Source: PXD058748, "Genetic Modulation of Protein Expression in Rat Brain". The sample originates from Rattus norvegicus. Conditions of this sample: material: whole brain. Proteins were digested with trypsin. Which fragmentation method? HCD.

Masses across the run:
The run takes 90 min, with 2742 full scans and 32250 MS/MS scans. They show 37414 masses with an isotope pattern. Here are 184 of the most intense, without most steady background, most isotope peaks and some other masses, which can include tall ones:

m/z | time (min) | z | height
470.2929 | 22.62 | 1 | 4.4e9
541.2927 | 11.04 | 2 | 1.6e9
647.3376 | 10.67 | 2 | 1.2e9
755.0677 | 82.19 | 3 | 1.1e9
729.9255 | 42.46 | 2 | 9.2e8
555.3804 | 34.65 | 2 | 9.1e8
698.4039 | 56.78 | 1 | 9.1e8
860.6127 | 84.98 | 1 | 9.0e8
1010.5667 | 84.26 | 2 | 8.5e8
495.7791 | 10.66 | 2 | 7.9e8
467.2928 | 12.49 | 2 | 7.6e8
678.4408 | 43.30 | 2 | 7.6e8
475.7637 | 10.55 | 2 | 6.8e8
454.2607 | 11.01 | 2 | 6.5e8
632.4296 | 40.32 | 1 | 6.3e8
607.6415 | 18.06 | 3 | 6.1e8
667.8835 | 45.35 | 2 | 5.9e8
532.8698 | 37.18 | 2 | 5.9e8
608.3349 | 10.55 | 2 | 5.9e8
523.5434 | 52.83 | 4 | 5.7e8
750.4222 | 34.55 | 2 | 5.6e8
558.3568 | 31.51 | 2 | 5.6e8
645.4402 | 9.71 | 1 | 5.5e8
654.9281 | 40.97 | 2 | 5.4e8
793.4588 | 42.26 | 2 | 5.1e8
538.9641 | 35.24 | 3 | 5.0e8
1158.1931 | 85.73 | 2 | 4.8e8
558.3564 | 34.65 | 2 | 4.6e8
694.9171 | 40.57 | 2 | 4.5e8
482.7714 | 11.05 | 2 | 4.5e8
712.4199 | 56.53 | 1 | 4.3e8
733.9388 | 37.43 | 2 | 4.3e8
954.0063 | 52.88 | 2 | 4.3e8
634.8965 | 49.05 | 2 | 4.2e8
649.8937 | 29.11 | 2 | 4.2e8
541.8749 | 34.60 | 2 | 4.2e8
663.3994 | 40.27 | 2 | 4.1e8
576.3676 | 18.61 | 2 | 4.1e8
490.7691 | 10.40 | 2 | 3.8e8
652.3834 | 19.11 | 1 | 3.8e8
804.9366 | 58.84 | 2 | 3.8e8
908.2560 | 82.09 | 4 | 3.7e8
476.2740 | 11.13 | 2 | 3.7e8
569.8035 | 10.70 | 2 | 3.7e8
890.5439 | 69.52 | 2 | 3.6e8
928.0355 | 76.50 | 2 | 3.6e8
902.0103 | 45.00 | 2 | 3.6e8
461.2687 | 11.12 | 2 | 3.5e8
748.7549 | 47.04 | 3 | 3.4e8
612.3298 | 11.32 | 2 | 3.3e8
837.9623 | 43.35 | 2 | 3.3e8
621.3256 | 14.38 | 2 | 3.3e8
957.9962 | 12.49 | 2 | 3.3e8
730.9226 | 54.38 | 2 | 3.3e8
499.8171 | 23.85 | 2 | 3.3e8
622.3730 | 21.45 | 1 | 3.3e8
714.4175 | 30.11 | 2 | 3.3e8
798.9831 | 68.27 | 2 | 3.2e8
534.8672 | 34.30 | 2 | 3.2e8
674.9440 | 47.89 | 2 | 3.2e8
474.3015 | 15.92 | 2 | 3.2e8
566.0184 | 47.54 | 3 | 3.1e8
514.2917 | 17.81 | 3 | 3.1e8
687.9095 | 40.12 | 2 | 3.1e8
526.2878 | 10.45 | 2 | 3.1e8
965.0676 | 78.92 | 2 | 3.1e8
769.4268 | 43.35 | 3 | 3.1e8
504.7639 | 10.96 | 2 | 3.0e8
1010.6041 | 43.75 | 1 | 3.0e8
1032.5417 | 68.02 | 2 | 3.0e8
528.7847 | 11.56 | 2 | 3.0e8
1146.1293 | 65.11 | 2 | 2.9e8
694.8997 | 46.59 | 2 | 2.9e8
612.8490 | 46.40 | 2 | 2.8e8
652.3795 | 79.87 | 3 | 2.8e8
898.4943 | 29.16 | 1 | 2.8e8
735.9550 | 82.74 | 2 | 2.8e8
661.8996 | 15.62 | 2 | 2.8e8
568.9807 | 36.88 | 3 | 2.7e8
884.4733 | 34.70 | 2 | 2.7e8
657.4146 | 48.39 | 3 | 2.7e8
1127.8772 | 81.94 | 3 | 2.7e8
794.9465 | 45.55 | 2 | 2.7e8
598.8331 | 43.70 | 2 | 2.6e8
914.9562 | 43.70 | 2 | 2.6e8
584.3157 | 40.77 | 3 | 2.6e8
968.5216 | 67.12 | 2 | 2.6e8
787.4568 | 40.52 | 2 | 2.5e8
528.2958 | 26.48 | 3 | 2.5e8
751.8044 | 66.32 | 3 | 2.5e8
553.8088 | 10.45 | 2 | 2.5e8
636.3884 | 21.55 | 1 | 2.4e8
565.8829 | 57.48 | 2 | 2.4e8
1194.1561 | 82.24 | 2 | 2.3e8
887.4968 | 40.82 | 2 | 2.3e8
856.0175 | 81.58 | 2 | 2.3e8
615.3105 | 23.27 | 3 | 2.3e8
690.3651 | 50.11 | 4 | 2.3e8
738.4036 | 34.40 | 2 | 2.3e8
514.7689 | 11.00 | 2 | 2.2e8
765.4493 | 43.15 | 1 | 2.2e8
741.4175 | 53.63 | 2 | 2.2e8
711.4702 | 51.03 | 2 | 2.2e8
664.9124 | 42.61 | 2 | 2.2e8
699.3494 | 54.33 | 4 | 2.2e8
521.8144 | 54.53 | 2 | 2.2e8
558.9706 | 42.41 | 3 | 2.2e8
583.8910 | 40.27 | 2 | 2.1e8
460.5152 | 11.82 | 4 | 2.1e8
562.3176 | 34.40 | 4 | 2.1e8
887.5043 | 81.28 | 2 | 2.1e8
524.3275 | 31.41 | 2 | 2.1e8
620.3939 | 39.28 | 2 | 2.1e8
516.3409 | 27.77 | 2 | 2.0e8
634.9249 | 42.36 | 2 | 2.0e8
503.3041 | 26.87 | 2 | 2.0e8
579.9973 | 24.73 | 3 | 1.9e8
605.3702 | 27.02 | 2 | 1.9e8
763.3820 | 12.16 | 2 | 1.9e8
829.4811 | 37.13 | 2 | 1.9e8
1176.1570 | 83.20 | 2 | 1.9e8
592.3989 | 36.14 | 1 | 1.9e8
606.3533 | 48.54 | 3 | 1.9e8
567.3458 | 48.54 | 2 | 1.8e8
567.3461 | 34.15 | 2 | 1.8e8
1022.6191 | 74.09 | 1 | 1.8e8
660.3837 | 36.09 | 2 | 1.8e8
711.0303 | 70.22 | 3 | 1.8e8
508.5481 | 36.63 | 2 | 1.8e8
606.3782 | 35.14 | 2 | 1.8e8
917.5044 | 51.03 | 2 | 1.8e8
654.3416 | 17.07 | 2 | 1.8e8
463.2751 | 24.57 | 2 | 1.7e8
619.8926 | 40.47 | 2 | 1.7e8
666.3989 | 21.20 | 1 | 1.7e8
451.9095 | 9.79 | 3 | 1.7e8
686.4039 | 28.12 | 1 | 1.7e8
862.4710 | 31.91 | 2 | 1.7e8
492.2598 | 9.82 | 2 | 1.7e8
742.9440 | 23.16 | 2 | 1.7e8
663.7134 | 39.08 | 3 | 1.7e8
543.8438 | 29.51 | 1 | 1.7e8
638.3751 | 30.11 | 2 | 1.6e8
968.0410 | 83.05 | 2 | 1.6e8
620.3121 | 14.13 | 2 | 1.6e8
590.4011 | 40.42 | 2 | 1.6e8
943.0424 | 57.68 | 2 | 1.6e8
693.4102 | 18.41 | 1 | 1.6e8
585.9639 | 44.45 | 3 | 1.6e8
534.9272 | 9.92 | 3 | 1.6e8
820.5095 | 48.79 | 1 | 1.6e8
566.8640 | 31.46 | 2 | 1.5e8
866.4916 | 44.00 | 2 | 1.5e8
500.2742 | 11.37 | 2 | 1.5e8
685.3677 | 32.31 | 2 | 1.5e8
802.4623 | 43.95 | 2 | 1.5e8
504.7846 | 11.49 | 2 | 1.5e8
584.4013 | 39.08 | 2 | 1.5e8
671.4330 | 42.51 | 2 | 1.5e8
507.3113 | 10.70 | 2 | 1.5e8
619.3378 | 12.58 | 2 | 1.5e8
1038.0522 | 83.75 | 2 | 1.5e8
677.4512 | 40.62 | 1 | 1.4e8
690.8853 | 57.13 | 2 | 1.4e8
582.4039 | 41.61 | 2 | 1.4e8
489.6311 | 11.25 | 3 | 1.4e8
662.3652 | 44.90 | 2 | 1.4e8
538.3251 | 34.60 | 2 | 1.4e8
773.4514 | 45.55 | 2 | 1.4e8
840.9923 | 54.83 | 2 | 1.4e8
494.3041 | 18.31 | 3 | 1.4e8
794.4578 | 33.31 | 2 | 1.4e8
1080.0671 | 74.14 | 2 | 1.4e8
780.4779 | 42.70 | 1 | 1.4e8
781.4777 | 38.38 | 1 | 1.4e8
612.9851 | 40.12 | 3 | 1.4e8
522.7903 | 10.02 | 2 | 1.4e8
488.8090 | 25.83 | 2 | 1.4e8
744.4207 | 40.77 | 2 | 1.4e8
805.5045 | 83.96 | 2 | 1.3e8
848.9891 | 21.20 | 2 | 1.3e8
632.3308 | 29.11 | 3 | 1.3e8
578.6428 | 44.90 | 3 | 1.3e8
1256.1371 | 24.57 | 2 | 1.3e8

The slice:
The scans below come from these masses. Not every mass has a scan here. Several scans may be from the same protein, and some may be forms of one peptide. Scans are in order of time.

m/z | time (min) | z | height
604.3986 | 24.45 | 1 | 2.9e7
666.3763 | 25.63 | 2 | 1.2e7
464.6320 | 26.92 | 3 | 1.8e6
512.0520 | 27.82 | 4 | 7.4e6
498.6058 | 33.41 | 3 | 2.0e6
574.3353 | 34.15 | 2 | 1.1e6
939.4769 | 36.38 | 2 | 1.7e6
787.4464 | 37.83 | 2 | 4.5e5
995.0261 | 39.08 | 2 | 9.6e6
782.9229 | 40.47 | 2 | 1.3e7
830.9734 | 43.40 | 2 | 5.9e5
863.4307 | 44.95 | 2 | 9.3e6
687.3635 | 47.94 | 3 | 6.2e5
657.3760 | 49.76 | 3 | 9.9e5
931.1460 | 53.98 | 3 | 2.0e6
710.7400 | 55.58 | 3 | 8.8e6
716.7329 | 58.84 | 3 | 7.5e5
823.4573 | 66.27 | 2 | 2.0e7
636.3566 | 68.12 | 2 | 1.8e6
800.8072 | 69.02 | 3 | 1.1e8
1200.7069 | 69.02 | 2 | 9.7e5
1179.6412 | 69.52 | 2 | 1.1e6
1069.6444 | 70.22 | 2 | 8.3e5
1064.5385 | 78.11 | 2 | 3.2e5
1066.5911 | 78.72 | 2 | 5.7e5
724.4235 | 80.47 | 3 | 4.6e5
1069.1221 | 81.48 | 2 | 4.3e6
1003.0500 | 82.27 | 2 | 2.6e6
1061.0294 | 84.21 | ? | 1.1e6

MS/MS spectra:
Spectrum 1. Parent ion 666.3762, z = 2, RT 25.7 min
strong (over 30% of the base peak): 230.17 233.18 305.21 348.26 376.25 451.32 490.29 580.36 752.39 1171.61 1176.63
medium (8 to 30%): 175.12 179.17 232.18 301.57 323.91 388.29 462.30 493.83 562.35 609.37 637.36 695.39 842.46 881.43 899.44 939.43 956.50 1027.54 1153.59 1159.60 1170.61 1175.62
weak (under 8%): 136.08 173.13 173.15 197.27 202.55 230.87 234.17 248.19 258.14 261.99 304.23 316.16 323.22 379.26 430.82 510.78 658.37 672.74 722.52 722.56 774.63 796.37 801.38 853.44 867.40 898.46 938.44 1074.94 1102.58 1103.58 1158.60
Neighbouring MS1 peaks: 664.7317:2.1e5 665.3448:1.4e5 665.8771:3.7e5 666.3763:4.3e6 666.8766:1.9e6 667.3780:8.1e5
Candidate: (+304.21)-AGGFDEK(+304.21) (95%)
From: Collagen alpha-1(II) chain (Col2a1, P05539)
Peak labels:
ion	m/z
intact tag	305.21
a1	348.26
b1	376.25
y1	451.32
a3	462.30
b3	490.29
y2-H2O	562.35
y2	580.36
a4	609.37
b4	637.36
y3	695.39
b5	752.39
y4	842.46
a6	853.44
b6	881.43
y6	956.50

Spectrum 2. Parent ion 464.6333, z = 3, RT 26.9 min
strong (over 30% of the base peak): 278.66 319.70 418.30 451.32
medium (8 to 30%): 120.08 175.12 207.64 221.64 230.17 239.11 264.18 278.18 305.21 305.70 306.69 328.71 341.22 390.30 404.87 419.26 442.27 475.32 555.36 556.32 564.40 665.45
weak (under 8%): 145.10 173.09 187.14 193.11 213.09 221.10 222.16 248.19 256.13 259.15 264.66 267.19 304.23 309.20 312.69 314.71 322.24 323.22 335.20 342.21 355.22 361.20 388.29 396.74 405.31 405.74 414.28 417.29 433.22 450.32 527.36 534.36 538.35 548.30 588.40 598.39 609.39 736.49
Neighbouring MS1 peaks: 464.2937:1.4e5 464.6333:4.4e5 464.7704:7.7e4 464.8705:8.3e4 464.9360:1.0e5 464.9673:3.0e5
Candidate: (+304.21)-LHTATLK(+304.21) (98%)
From: StAR-related lipid transfer domain containing 7 (Stard7, D3ZXY9)
Peak labels:
ion	m/z
int. TA-CO	145.10
int. TA	173.09
int. HT-H2O	221.10
int. HT	239.11
b2(2+)	278.18
intact tag	305.21
b3-H2O(2+)	319.70
b3(2+)	328.71
b4-H2O(2+)	355.22
a1	390.30
b5-H2O(2+)	405.74
b1	418.30
y1	451.32
a2	527.36
b2	555.36
y2	564.40
y3	665.45
y4	736.49

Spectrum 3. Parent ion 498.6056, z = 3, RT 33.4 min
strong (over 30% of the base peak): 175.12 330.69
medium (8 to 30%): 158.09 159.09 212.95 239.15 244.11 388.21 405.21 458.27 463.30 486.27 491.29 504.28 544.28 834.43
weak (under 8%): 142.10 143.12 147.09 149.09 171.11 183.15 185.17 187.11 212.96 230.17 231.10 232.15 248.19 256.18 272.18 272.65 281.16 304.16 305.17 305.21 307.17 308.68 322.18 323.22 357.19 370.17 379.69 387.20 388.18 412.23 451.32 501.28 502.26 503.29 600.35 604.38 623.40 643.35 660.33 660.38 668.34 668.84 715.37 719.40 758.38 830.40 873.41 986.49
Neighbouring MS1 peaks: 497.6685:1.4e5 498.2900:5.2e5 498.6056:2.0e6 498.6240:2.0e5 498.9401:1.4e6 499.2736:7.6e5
Candidate: (+304.21)-WIDDVRTER (99%)
From: Ras-related protein Rab-6A (Rab6a, Q9WVB1)
Peak labels:
ion	m/z
y1-NH3	158.09
imm(W)	159.09
y1	175.12
int. TE	231.10
int. VR	256.18
y4-NH3(2+)	272.65
y4(2+)	281.16
y2	304.16
intact tag	305.21
y5-NH3(2+)	322.18
y5(2+)	330.69
y6-NH3(2+)	379.69
y3-H2O	387.20
y3-NH3	388.18
y6(2+)	388.21
y3	405.21
a1	463.30
int. VRTE	486.27
b1	491.29
y8(2+)	502.26
y4-NH3	544.28
b2	604.38
y5-NH3	643.35
y5	660.38
b3	719.40
y6-NH3	758.38
b4	834.43
y7-NH3	873.41
y8-NH3	986.49

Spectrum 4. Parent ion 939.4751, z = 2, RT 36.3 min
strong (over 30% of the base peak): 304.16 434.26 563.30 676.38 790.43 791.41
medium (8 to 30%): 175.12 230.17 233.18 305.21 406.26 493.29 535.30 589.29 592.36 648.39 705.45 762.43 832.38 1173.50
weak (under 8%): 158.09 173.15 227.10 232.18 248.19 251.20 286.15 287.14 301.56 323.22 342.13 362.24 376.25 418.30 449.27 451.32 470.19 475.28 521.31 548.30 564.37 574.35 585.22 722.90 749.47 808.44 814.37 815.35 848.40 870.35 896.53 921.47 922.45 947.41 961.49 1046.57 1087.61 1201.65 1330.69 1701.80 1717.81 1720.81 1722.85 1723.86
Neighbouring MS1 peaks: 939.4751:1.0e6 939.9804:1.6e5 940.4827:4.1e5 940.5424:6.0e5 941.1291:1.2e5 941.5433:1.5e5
Candidate: (+304.21)-TSVLPEDQDVADER (99%)
From: Phospholipid-transporting ATPase ABCA3 (Abca3, A0A0G2K1Q8)
Peak labels:
ion	m/z
y1-NH3	158.09
y1	175.12
y2-H2O	286.15
y2-NH3	287.14
y2	304.16
intact tag	305.21
int. PED	342.13
b1	406.26
int. PEDQ	470.19
b2-H2O	475.28
b2	493.29
a3	564.37
b3-H2O	574.35
int. PEDQD	585.22
y5	589.29
b3	592.36
b4	705.45
y7-H2O	814.37
y7-NH3	815.35
y7	832.38
y8	947.41
b7	1046.57
y10	1173.50

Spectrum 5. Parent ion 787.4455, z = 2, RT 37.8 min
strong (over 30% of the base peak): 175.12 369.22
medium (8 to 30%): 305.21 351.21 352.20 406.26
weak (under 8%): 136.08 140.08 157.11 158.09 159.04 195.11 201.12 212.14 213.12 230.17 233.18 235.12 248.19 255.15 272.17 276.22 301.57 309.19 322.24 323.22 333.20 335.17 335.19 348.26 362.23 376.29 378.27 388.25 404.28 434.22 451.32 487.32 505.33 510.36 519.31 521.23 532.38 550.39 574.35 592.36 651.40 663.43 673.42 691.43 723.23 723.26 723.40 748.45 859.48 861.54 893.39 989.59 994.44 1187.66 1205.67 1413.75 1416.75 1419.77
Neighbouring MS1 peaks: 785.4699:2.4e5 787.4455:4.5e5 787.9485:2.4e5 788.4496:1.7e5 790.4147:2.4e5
Candidate: (+304.21)-TVSVGLQTDPPR (99%)
From: Microtubule crosslinking factor 2 (Mtcl2, A0A8I5ZZ05)
Peak labels:
ion	m/z
y1-H2O	157.11
y1-NH3	158.09
y1	175.12
int. PP	195.11
y2-NH3	255.15
y2	272.17
intact tag	305.21
y3-H2O	351.21
y3-NH3	352.20
y3	369.22
a1	378.27
b1	406.26
b2-H2O	487.32
b2	505.33
b3-H2O	574.35
b3	592.36
a4	663.43
b4-H2O	673.42
b4	691.43
b5	748.45
b6	861.54
b7	989.59
b9-H2O	1187.66
b9	1205.67

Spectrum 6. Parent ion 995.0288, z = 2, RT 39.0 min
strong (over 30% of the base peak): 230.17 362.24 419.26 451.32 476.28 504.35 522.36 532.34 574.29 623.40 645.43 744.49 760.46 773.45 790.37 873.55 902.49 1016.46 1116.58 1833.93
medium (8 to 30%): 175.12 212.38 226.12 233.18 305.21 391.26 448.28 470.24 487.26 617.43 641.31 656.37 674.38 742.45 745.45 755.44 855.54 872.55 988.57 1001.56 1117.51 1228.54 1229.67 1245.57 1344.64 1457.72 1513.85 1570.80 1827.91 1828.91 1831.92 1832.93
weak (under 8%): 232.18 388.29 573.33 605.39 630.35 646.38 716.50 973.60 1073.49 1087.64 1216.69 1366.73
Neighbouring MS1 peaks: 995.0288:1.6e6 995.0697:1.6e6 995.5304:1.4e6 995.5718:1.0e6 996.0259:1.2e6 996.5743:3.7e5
Candidate: (+304.21)-NILVQTPESESPQSR (99%)
From: E3 ubiquitin-protein ligase TRIM9 (Trim9, Q91ZY8)
Peak labels:
ion	m/z
y1	175.12
int. PQ	226.12
intact tag	305.21
a1	391.26
b1	419.26
y4-NH3	470.24
y4	487.26
a2	504.35
b2	532.34
y5	574.29
a3	617.43
b3	645.43
a4	716.50
b4	744.49
y7	790.37
b5	872.55
b6	973.60
y9	1016.46
y10	1117.51
y11-NH3	1228.54
y11	1245.57
y12	1344.64
y13	1457.72
y14	1570.80

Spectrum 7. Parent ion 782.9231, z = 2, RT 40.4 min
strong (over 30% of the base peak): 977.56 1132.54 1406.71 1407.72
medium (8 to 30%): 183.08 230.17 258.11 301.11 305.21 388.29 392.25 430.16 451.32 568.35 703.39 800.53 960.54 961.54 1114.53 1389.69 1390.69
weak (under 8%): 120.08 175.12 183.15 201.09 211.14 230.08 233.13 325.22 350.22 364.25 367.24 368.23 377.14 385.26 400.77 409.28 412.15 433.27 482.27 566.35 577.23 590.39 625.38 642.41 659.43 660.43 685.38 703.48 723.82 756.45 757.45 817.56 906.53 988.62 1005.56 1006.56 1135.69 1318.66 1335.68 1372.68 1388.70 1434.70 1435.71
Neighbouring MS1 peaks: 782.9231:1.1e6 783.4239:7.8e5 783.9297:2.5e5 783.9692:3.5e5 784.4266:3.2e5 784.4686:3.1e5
Candidate: (+42.01)-SAGGDFGNPLRK(+304.21) (99%)
From: Ras-related protein Rab-6A (Rab6a, Q9WVB1)
Peak labels:
ion	m/z
imm(F)	120.08
b2-H2O	183.08
b2	201.09
int. GGD	230.08
b3	258.11
int. AGGD	301.11
intact tag	305.21
int. PLR	367.24
int. GGDF	377.14
b5-H2O	412.15
b5	430.16
y1	451.32
y7(2+)	568.35
b6	577.23
y2-NH3	590.39
y3-NH3	703.48
y4-NH3	800.53
y4	817.56
y6	988.62
b11	1114.53
y7	1135.69

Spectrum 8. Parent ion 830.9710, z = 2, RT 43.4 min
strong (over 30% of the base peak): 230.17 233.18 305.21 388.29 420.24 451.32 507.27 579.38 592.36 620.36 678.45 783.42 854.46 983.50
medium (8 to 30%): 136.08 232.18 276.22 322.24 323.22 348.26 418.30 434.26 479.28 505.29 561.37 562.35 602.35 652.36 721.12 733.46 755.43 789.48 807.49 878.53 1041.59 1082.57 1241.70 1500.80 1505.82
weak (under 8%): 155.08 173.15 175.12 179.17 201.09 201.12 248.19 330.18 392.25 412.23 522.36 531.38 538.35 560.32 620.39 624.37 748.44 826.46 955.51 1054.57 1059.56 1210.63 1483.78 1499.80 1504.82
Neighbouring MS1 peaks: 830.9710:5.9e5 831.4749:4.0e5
Candidate: (+304.21)-DSLYAEVQK(+304.21) (99%)
From: Nuclear receptor ROR-beta (Rorb, P45446)
Peak labels:
ion	m/z
imm(Y)	136.08
int. AE	201.09
int. SL	201.12
intact tag	305.21
a1	392.25
b1	420.24
y1	451.32
a2	479.28
b2	507.27
y2-H2O	561.37
y2-NH3	562.35
y2	579.38
a3	592.36
b3-H2O	602.35
b3	620.36
y3	678.45
a4	755.43
b4	783.42
y4-H2O	789.48
y4	807.49
a5	826.46
b5	854.46
y5	878.53
a6	955.51
b6	983.50
y6	1041.59
a7	1054.57
b7	1082.57
b8	1210.63
y8	1241.70

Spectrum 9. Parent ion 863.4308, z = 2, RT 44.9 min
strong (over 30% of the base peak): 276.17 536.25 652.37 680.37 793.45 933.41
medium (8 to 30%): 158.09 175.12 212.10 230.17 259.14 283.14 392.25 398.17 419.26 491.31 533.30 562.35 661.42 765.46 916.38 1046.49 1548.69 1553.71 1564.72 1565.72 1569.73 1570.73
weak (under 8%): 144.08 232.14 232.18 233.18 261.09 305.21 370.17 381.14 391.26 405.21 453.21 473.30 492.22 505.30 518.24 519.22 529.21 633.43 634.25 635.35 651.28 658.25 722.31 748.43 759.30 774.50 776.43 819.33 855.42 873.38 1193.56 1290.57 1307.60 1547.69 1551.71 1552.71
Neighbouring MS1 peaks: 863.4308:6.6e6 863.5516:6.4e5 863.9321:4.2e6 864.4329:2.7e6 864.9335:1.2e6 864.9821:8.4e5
Candidate: (+304.21)-NNFLPNADMETR (99%)
From: ubiquitinyl hydrolase 1 (Usp9x, A0A0G2K2C7)
Peak labels:
ion	m/z
y1-NH3	158.09
y1	175.12
int. PN	212.10
y2-NH3	259.14
int. ME	261.09
y2	276.17
int. PNA	283.14
intact tag	305.21
a1	391.26
int. PNAD	398.17
y3	405.21
b1	419.26
a2	505.30
y4-H2O	518.24
y4-NH3	519.22
int. PNADM	529.21
b2	533.30
y4	536.25
y5-NH3	634.25
y5	651.28
a3	652.37
int. PNADME	658.25
b3	680.37
y6	722.31
a4	765.46
b4-NH3	776.43
b4	793.45
y7-NH3	819.33
y8-NH3	916.38
y8	933.41
y9	1046.49
y10	1193.56
y11-NH3	1290.57
y11	1307.60

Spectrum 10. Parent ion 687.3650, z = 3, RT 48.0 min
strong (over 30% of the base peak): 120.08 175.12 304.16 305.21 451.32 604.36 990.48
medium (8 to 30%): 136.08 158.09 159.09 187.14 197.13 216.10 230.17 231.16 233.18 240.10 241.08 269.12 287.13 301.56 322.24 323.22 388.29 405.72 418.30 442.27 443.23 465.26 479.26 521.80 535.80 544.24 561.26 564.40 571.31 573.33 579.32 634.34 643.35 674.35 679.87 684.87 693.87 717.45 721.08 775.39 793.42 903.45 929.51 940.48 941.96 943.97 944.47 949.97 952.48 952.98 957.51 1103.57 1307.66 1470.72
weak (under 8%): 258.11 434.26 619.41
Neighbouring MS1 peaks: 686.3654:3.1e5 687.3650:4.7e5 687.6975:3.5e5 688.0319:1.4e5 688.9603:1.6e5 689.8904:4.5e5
Candidate: (+304.21)-REYGFISQTLQEER (99%)
From: Transmembrane and coiled-coil domain family 3 (Tmcc3, A0ABK0LNJ4)
Peak labels:
ion	m/z
imm(F)	120.08
imm(Y)	136.08
y1-NH3	158.09
y1	175.12
int. SQ	216.10
b1(2+)	231.16
int. QE-H2O	240.10
int. QE	258.11
y2-NH3	287.13
y2	304.16
intact tag	305.21
b4(2+)	405.72
y7-H2O(2+)	443.23
b5(2+)	479.26
b6(2+)	535.80
y4-NH3	544.24
y4	561.26
b2-NH3	573.33
b7(2+)	579.32
b8-H2O(2+)	634.34
b8(2+)	643.35
y5	674.35
b9-H2O(2+)	684.87
b9(2+)	693.87
y6	775.39
b4-NH3	793.42
y7	903.45
a5	929.51
b5-NH3	940.48
b5	957.51
y8	990.48
y9	1103.57
y11	1307.66
y12	1470.72

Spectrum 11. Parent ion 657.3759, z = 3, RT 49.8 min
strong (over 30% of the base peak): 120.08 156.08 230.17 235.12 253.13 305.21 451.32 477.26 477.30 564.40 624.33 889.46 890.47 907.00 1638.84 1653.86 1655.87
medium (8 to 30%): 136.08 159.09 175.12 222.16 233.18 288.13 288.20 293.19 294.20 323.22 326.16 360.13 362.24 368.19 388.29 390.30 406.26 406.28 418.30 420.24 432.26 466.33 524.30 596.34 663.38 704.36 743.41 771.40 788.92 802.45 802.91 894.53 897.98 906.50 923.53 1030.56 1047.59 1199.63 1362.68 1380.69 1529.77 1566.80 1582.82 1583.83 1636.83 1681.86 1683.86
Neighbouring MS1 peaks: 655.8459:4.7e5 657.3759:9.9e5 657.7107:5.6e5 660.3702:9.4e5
Candidate: (+304.21)-TAWRLDC(+57.02)AQLK(+304.21) (99%)
From: 2',3'-cyclic-nucleotide 3'-phosphodiesterase (Cnp, P13233)
Peak labels:
ion	m/z
imm(W)	159.09
intact tag	305.21
int. C(+57.02)AQ	360.13
b1	406.26
y1	451.32
b2	477.30
b6(2+)	524.30
y2	564.40
b3	663.38
b4-NH3	802.45
y5-NH3	906.50
y5	923.53
b6-NH3	1030.56
b6	1047.59

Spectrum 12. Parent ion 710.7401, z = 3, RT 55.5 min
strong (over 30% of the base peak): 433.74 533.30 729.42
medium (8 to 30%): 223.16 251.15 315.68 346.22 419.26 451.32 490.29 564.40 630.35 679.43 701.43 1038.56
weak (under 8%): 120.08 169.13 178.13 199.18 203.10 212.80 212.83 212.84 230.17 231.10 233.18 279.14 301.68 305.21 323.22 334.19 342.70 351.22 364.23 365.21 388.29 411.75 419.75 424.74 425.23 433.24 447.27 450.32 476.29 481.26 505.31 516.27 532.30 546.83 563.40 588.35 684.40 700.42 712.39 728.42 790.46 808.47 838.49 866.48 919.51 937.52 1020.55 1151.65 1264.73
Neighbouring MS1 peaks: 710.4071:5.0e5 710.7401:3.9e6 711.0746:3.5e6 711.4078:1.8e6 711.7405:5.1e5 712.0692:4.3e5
Candidate: (+304.21)-NNPVHLITEEDLK(+304.21) (99%)
From: E3 UFM1-protein ligase 1 (Ufl1, B2GV24)
Peak labels:
ion	m/z
int. TE-CO	203.10
int. HL-CO	223.16
int. TE	231.10
int. HL	251.15
intact tag	305.21
int. PVH	334.19
int. HLI	364.23
b1	419.26
b5-H2O(2+)	424.74
b5-NH3(2+)	425.23
b5(2+)	433.74
int. PVHL	447.27
y1	451.32
b6(2+)	490.29
a2	505.31
b2-NH3	516.27
b2	533.30
b7(2+)	546.83
y2	564.40
b8-H2O(2+)	588.35
b3	630.35
y3	679.43
a4	701.43
b4-NH3	712.39
b4	729.42
y4-H2O	790.46
y4	808.47
a5	838.49
b5	866.48
y5-H2O	919.51
y5	937.52
y6-H2O	1020.55
y6	1038.56
y7	1151.65
y8	1264.73

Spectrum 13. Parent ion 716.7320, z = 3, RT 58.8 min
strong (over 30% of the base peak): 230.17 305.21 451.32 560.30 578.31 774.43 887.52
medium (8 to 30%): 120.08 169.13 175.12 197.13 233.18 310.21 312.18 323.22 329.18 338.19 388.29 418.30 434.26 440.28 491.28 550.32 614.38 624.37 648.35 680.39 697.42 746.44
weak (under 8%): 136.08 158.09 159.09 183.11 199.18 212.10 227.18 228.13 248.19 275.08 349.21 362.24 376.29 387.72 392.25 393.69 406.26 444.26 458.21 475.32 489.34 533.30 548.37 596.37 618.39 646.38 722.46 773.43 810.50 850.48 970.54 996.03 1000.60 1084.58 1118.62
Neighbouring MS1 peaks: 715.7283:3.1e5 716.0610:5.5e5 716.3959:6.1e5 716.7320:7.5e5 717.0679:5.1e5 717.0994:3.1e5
Candidate: (+304.21)-EGSPVLLNC(+57.02)LM(+15.99)YK(+304.21) (90%)
From: Dolichyl-diphosphooligosaccharide--protein glycosyltransferase subunit STT3A (Stt3a, A0A8I6AND0)
Peak labels:
ion	m/z
imm(Y)	136.08
int. PV-CO	169.13
int. PV	197.13
int. LL-CO	199.18
int. LL	227.18
int. LN	228.13
int. NC(+57.02)	275.08
intact tag	305.21
int. PVL	310.21
a1	406.26
b1	434.26
y1	451.32
b2	491.28
a3	550.32
b3-H2O	560.30
b3	578.31
y2-H2O	596.37
y2	614.38
y3-CH4SO	697.42
a5	746.44
b5	774.43
y4-CH4SO	810.50
b6	887.52
y5-CH4SO	970.54
b7	1000.60
y6-CH4SO	1084.58

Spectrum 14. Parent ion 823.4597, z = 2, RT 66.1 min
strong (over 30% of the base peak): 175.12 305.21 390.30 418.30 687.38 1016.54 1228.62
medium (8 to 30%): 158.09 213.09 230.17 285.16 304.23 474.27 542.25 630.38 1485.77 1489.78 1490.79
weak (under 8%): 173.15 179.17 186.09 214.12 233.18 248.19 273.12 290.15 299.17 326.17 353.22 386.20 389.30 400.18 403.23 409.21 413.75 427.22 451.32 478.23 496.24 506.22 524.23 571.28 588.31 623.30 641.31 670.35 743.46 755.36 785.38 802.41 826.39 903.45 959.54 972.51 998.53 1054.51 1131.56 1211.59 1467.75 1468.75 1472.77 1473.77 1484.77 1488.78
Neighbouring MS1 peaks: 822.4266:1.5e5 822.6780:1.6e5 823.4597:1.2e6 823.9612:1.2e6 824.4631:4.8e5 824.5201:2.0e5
Candidate: (+304.21)-IPDLTDVNAIDR (99%)
From: Gamma-aminobutyric acid receptor subunit beta-2 (Gabrb2, P63138) (or a close relative)
Peak labels:
ion	m/z
y1-NH3	158.09
y1	175.12
int. NA	186.09
int. PD	213.09
int. VN	214.12
y2-NH3	273.12
int. VNA	285.16
y2	290.15
int. NAI	299.17
intact tag	305.21
int. PDL	326.17
y3-NH3	386.20
a1	390.30
int. DVNA	400.18
y3	403.23
b1	418.30
int. PDLT	427.22
y4	474.27
int. PDLTD	542.25
y5-NH3	571.28
y5	588.31
b3	630.38
int. PDLTDV	641.31
y6-NH3	670.35
y6	687.38
b4	743.46
y7-NH3	785.38
y7	802.41
y8	903.45
b6	959.54
y9-H2O	998.53
y9	1016.54
y10	1131.56
y11-NH3	1211.59
y11	1228.62

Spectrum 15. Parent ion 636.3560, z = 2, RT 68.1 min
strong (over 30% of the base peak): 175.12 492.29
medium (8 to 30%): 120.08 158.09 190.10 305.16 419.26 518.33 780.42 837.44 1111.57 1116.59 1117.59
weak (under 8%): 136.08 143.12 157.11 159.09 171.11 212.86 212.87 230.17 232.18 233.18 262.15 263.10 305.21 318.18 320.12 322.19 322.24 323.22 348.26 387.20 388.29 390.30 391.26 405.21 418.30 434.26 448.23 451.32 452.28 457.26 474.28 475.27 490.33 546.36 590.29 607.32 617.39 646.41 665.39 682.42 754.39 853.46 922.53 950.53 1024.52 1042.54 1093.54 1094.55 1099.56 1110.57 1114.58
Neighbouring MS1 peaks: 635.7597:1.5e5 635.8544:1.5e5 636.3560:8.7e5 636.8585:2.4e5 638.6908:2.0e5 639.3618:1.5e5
Candidate: (+304.21)-NVFDGIFR (99%)
From: Plasma membrane calcium-transporting ATPase 2 (Atp2b2, P11506)
Peak labels:
ion	m/z
imm(F)	120.08
int. GI-CO	143.12
y1-H2O	157.11
y1-NH3	158.09
int. GI	171.11
y1	175.12
int. FD	263.10
y2-NH3	305.16
intact tag	305.21
int. GIF	318.18
int. FDG	320.12
y2	322.19
a1	391.26
b1	419.26
y4-H2O	474.28
y4-NH3	475.27
a2	490.33
y4	492.29
b2	518.33
y5-NH3	590.29
y5	607.32
b3	665.39
y6	754.39
b4	780.42
b5	837.44
y7	853.46
a6	922.53
b6	950.53

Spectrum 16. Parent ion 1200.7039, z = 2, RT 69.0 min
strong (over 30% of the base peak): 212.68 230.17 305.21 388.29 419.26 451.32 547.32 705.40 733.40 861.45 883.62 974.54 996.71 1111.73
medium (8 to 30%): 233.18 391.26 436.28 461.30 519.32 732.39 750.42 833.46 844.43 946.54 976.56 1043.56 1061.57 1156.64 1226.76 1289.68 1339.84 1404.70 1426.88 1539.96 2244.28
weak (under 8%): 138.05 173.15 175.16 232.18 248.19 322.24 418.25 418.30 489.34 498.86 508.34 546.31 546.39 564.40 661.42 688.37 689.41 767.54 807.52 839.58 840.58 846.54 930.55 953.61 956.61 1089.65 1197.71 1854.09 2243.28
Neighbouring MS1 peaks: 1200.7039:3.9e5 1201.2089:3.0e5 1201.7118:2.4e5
Candidate: (+304.21)-NQWQLSLDDLK(+304.21)K(+304.21) (99%)
From: 2',3'-cyclic-nucleotide 3'-phosphodiesterase (Cnp, P13233)
Peak labels:
ion	m/z
intact tag	305.21
a1	391.26
b1	419.26
y1	451.32
a2	519.32
int. LK(+304.21)	546.39
b2	547.32
y6-H2O(2+)	661.42
a3	705.40
b3	733.40
a4	833.46
b4-NH3	844.43
b4	861.45
y2	883.62
a5	946.54
b5	974.54
y3	996.71
b6-H2O	1043.56
b6	1061.57
y4	1111.73
b7-H2O	1156.64
y5	1226.76
b8	1289.68
y6	1339.84
b9	1404.70
y7	1426.88
y8	1539.96
y10	1854.09

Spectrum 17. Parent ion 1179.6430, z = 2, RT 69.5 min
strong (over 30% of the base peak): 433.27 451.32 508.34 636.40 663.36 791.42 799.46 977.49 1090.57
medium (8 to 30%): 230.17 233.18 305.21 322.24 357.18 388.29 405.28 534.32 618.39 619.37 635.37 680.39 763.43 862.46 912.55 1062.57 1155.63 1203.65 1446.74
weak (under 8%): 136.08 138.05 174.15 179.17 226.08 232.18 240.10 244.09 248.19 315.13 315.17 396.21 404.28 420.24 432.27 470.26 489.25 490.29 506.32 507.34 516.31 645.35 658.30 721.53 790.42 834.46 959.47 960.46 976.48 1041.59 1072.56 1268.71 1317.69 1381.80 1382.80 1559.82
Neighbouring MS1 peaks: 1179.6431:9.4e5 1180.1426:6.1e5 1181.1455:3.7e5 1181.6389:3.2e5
Candidate: (+304.21)-QTEQADLINELYQGK(+304.21) (99%)
From: Ubiquitin carboxyl-terminal hydrolase 47 (Usp47, A0A8I6A571)
Peak labels:
ion	m/z
imm(Y)	136.08
int. NE-H2O	226.08
int. NE	244.09
intact tag	305.21
int. QAD	315.13
int. INE	357.18
a1	405.28
b1	433.27
y1	451.32
int. LINE	470.26
a2	506.32
y2	508.34
b2-H2O	516.31
b2	534.32
y3-H2O	618.39
y3-NH3	619.37
a3	635.37
y3	636.40
b3-H2O	645.35
b3	663.36
a4	763.43
b4	791.42
y4	799.46
a5	834.46
b5	862.46
y5	912.55
b6-H2O	959.47
b6-NH3	960.46
b6	977.49
y6	1041.59
a7	1062.57
b7-H2O	1072.56
b7	1090.57
y7	1155.63
b8	1203.65
y8	1268.71
b9	1317.69
y9	1381.80
y9 isotope	1382.80
b10	1446.74
b11	1559.82

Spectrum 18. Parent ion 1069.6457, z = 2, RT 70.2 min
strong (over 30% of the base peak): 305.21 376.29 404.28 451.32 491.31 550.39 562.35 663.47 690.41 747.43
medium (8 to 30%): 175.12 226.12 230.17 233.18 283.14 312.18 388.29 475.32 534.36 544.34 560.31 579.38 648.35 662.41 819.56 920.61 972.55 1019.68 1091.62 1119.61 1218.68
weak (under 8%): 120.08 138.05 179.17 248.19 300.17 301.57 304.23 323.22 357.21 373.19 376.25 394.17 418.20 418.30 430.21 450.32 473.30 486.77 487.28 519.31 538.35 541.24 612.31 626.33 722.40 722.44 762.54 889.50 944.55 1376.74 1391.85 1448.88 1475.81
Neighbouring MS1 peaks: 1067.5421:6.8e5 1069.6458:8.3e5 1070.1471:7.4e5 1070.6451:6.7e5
Candidate: (+304.21)-VSAQGPQFVTGVIVK(+304.21) (99%)
From: La-related protein 7 (Larp7, Q5XI01)
Peak labels:
ion	m/z
imm(F)	120.08
int. PQ	226.12
int. QGP	283.14
intact tag	305.21
int. VTGV	357.21
int. PQF	373.19
a1	376.29
b1	404.28
int. GPQF	430.21
y1	451.32
b2-H2O	473.30
b2	491.31
a3	534.36
b3-H2O	544.34
y2	550.39
b3	562.35
a4	662.41
y3	663.47
b4	690.41
b5	747.43
y4	762.54
y5	819.56
y6	920.61
a7	944.55
b7	972.55
y7	1019.68
a8	1091.62
b8	1119.61
b9	1218.68
b11	1376.74
y10	1391.85
y11	1448.88
b12	1475.81

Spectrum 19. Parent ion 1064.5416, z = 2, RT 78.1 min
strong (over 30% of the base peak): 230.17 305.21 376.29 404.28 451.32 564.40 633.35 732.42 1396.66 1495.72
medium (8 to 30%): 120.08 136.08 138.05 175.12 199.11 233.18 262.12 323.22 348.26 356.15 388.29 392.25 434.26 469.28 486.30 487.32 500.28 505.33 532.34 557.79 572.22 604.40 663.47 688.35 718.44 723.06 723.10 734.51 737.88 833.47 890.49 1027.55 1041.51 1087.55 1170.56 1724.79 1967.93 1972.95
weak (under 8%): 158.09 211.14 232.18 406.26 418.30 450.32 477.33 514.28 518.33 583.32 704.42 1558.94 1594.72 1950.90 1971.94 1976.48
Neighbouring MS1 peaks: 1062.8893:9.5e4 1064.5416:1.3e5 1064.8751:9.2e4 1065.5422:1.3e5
Candidate: (+304.21)-VNDVPEEFMYNPLTR (99%)
From: SEC24 homolog A, COPII coat complex component (Sec24a, D3ZZA8)
Peak labels:
ion	m/z
imm(F)	120.08
imm(Y)	136.08
y1-NH3	158.09
y1	175.12
intact tag	305.21
int. PEE	356.15
a1	376.29
b1	404.28
y4-NH3	469.28
y4	486.30
b2	518.33
y5-NH3	583.32
b3	633.35
a4	704.42
b4	732.42
y8	1041.51
b7	1087.55
y9	1170.56
y11	1396.66
y12	1495.72
y14	1724.79

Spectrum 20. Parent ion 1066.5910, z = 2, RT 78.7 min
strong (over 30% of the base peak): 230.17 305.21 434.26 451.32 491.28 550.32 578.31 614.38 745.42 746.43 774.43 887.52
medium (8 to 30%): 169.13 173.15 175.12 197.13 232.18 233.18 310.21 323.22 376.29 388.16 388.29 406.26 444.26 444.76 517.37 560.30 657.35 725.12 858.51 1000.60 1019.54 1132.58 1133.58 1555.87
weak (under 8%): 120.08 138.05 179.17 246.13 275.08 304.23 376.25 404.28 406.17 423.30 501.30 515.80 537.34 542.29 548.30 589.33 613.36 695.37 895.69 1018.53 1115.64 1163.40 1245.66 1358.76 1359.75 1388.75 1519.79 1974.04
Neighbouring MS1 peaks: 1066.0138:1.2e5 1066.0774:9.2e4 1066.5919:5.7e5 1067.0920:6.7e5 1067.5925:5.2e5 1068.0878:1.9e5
Relative to scan 13, this peptide measures about 16.01 Da lighter. Shared peaks include scan 13's b1, b2, b3, b5, b6, b7, y1 and y2.
Candidate: (+304.21)-EGSPVLLNC(+57.02)LMYK(+304.21) (99%)
From: Dolichyl-diphosphooligosaccharide--protein glycosyltransferase subunit STT3A (Stt3a, A0A8I6AND0)
Peak labels:
ion	m/z
int. PV-CO	169.13
int. PV	197.13
int. NC(+57.02)	275.08
intact tag	305.21
int. PVL	310.21
int. LNC(+57.02)	388.16
a1	406.26
int. PVLL	423.30
b1	434.26
y1	451.32
b2	491.28
int. PVLLN	537.34
a3	550.32
b3-H2O	560.30
b3	578.31
y2	614.38
b4-H2O	657.35
y3	745.42
a5	746.43
b5	774.43
y4	858.51
b6	887.52
b7	1000.60
y5	1018.53
y6	1132.58
y6 isotope	1133.58
y7	1245.66
y8	1358.76
y8 isotope	1359.75

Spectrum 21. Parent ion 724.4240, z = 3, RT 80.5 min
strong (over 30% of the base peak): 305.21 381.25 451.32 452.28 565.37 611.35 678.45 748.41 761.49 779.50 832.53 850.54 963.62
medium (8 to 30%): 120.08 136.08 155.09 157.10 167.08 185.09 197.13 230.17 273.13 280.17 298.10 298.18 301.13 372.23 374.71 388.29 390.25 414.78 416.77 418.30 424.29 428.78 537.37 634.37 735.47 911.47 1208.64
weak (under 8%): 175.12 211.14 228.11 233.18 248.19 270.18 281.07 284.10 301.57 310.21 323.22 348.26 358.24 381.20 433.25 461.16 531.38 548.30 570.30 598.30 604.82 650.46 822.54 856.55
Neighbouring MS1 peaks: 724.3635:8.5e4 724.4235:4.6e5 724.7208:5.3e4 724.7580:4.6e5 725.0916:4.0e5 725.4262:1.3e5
Candidate: (+304.21)-FIITALPSIYHC(+57.02)K(+304.21) (99%)
From: Thioredoxin-related transmembrane protein 1 (Tmx1, A0A8I6A1Z5)
Peak labels:
ion	m/z
imm(F)	120.08
imm(Y)	136.08
int. PS-CO	157.10
int. PS-H2O	167.08
int. PS	185.09
int. LP	211.14
int. YH-CO	273.13
int. LPS-H2O	280.17
int. HC(+57.02)	298.10
int. LPS	298.18
int. YH	301.13
intact tag	305.21
y3(2+)	374.71
a1	424.29
y1	451.32
b1	452.28
int. YHC(+57.02)	461.16
a2	537.37
b2	565.37
int. PSIYH	598.30
y7(2+)	604.82
y2	611.35
a3	650.46
b3	678.45
y3	748.41
b4-H2O	761.49
b4	779.50
a5	822.54
b5-H2O	832.53
b5	850.54
y4	911.47
b6	963.62
y7	1208.64

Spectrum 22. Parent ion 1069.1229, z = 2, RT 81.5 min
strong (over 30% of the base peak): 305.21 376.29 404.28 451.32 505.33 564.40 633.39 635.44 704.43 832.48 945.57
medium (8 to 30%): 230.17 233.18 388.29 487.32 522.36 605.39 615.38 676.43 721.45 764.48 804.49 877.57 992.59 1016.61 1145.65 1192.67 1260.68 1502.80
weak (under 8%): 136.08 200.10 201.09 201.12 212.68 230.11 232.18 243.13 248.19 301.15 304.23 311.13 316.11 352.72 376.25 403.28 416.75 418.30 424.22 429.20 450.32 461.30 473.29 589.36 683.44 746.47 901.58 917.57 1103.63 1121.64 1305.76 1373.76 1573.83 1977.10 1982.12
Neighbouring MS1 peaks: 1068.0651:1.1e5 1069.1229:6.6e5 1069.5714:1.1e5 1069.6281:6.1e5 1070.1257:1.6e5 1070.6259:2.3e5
Candidate: (+304.21)-VTQAQLAEDIEALK(+304.21) (99%)
From: Transmembrane and coiled-coil domain family 3 (Tmcc3, A0ABK0LNJ4)
Peak labels:
ion	m/z
int. QA	200.10
int. AE	201.09
int. TQ	230.11
int. IE	243.13
int. TQA	301.15
intact tag	305.21
int. AED	316.11
a1	376.29
b1	404.28
int. LAED	429.20
y1	451.32
b2-H2O	487.32
b2	505.33
y2	564.40
a3	605.39
b3-H2O	615.38
b3	633.39
y3	635.44
a4	676.43
b4	704.43
y4-H2O	746.47
y4	764.48
a5	804.49
b5	832.48
y5	877.57
a6	917.57
b6	945.57
y6	992.59
b7	1016.61
y7-H2O	1103.63
y7	1121.64
b8	1145.65
y8	1192.67
b9	1260.68
y9	1305.76
b10	1373.76
b11	1502.80
b12	1573.83

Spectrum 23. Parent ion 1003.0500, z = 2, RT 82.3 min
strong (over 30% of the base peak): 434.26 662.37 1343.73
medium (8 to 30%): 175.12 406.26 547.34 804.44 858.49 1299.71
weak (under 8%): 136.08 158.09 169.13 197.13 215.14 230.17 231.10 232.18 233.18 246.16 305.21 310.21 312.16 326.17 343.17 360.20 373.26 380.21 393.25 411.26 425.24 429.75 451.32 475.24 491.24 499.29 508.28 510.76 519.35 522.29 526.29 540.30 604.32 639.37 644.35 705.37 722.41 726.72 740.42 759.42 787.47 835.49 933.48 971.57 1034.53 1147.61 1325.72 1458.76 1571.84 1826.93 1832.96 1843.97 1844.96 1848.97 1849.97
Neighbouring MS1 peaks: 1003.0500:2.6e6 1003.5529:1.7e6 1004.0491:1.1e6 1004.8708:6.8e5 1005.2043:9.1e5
Candidate: (+304.21)-ELDPVLTEVTLMNAR (99%)
From: Conserved oligomeric Golgi complex subunit 4 (Cog4, A6IZ72)
Peak labels:
ion	m/z
y1-NH3	158.09
int. PV-CO	169.13
y1	175.12
int. PV	197.13
int. LT	215.14
int. TE	231.10
y2	246.16
intact tag	305.21
int. PVL	310.21
int. DPV	312.16
int. LDP	326.17
y3-NH3	343.17
y3	360.20
a1	406.26
int. PVLT	411.26
int. LDPV	425.24
b1	434.26
y4	491.24
a2	519.35
int. PVLTE	540.30
b2	547.34
y5	604.32
int. PVLTEV	639.37
b3-H2O	644.35
b3	662.37
y6	705.37
b4	759.42
y7	804.44
b5	858.49
y8	933.48
b6	971.57
y9	1034.53
y10	1147.61
y12-H2O	1325.72
y12	1343.73
y13	1458.76
y14	1571.84

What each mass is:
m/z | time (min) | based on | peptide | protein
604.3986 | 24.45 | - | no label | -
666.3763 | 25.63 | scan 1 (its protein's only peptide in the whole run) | (+304.21)-AGGFDEK(+304.21) | Col2a1 (rests on one peptide)
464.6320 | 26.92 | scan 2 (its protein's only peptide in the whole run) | (+304.21)-LHTATLK(+304.21) | Stard7 (rests on one peptide)
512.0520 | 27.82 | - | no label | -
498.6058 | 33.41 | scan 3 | (+304.21)-WIDDVRTER | Rab6a
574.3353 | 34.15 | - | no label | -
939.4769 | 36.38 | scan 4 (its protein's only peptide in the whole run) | (+304.21)-TSVLPEDQDVADER | Abca3 (rests on one peptide)
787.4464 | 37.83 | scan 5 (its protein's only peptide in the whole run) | (+304.21)-TVSVGLQTDPPR | Mtcl2 (rests on one peptide)
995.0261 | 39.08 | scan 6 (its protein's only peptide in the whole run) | (+304.21)-NILVQTPESESPQSR | Trim9 (rests on one peptide)
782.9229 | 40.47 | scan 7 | (+42.01)-SAGGDFGNPLRK(+304.21) | Rab6a
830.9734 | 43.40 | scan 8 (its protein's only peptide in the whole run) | (+304.21)-DSLYAEVQK(+304.21) | Rorb (rests on one peptide)
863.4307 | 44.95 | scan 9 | (+304.21)-NNFLPNADMETR | Usp9x
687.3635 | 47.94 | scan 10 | (+304.21)-REYGFISQTLQEER | Tmcc3
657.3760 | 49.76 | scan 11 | (+304.21)-TAWRLDC(+57.02)AQLK(+304.21) | Cnp
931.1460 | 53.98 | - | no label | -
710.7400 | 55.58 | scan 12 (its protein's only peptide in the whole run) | (+304.21)-NNPVHLITEEDLK(+304.21) | Ufl1 (rests on one peptide)
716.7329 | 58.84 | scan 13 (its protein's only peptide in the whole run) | (+304.21)-EGSPVLLNC(+57.02)LM(+15.99)YK(+304.21) | Stt3a (rests on one peptide)
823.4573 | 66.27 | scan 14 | (+304.21)-IPDLTDVNAIDR | Gabrb2 (or a close relative)
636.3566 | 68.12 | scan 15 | (+304.21)-NVFDGIFR | Atp2b2
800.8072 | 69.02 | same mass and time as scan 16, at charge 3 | (+304.21)-NQWQLSLDDLK(+304.21)K(+304.21) | Cnp
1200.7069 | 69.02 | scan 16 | (+304.21)-NQWQLSLDDLK(+304.21)K(+304.21) | Cnp
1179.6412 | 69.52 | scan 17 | (+304.21)-QTEQADLINELYQGK(+304.21) | Usp47
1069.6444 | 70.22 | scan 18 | (+304.21)-VSAQGPQFVTGVIVK(+304.21) | Larp7
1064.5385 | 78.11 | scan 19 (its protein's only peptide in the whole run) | (+304.21)-VNDVPEEFMYNPLTR | Sec24a (rests on one peptide)
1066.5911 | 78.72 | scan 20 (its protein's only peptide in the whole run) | (+304.21)-EGSPVLLNC(+57.02)LMYK(+304.21) | Stt3a (rests on one peptide)
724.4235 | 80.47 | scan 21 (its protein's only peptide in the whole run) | (+304.21)-FIITALPSIYHC(+57.02)K(+304.21) | Tmx1 (rests on one peptide)
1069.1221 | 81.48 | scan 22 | (+304.21)-VTQAQLAEDIEALK(+304.21) | Tmcc3
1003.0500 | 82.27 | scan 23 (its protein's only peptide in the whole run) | (+304.21)-ELDPVLTEVTLMNAR | Cog4 (rests on one peptide)
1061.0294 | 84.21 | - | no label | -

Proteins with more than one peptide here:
- Scans 3 and 7: 2 peptides of Ras-related protein Rab-6A (Rab6a, Q9WVB1). These scans cover residues 2-13 and 107-115 of its 208 residues.
- Scans 10 and 22: 2 peptides of Transmembrane and coiled-coil domain family 3 (Tmcc3, A0ABK0LNJ4). These scans cover residues 343-356 and 361-374 of its 521 residues.
- Scans 11 and 16: 2 peptides of 2',3'-cyclic-nucleotide 3'-phosphodiesterase (Cnp, P13233). These scans cover residues 151-161 and 164-175 of its 420 residues.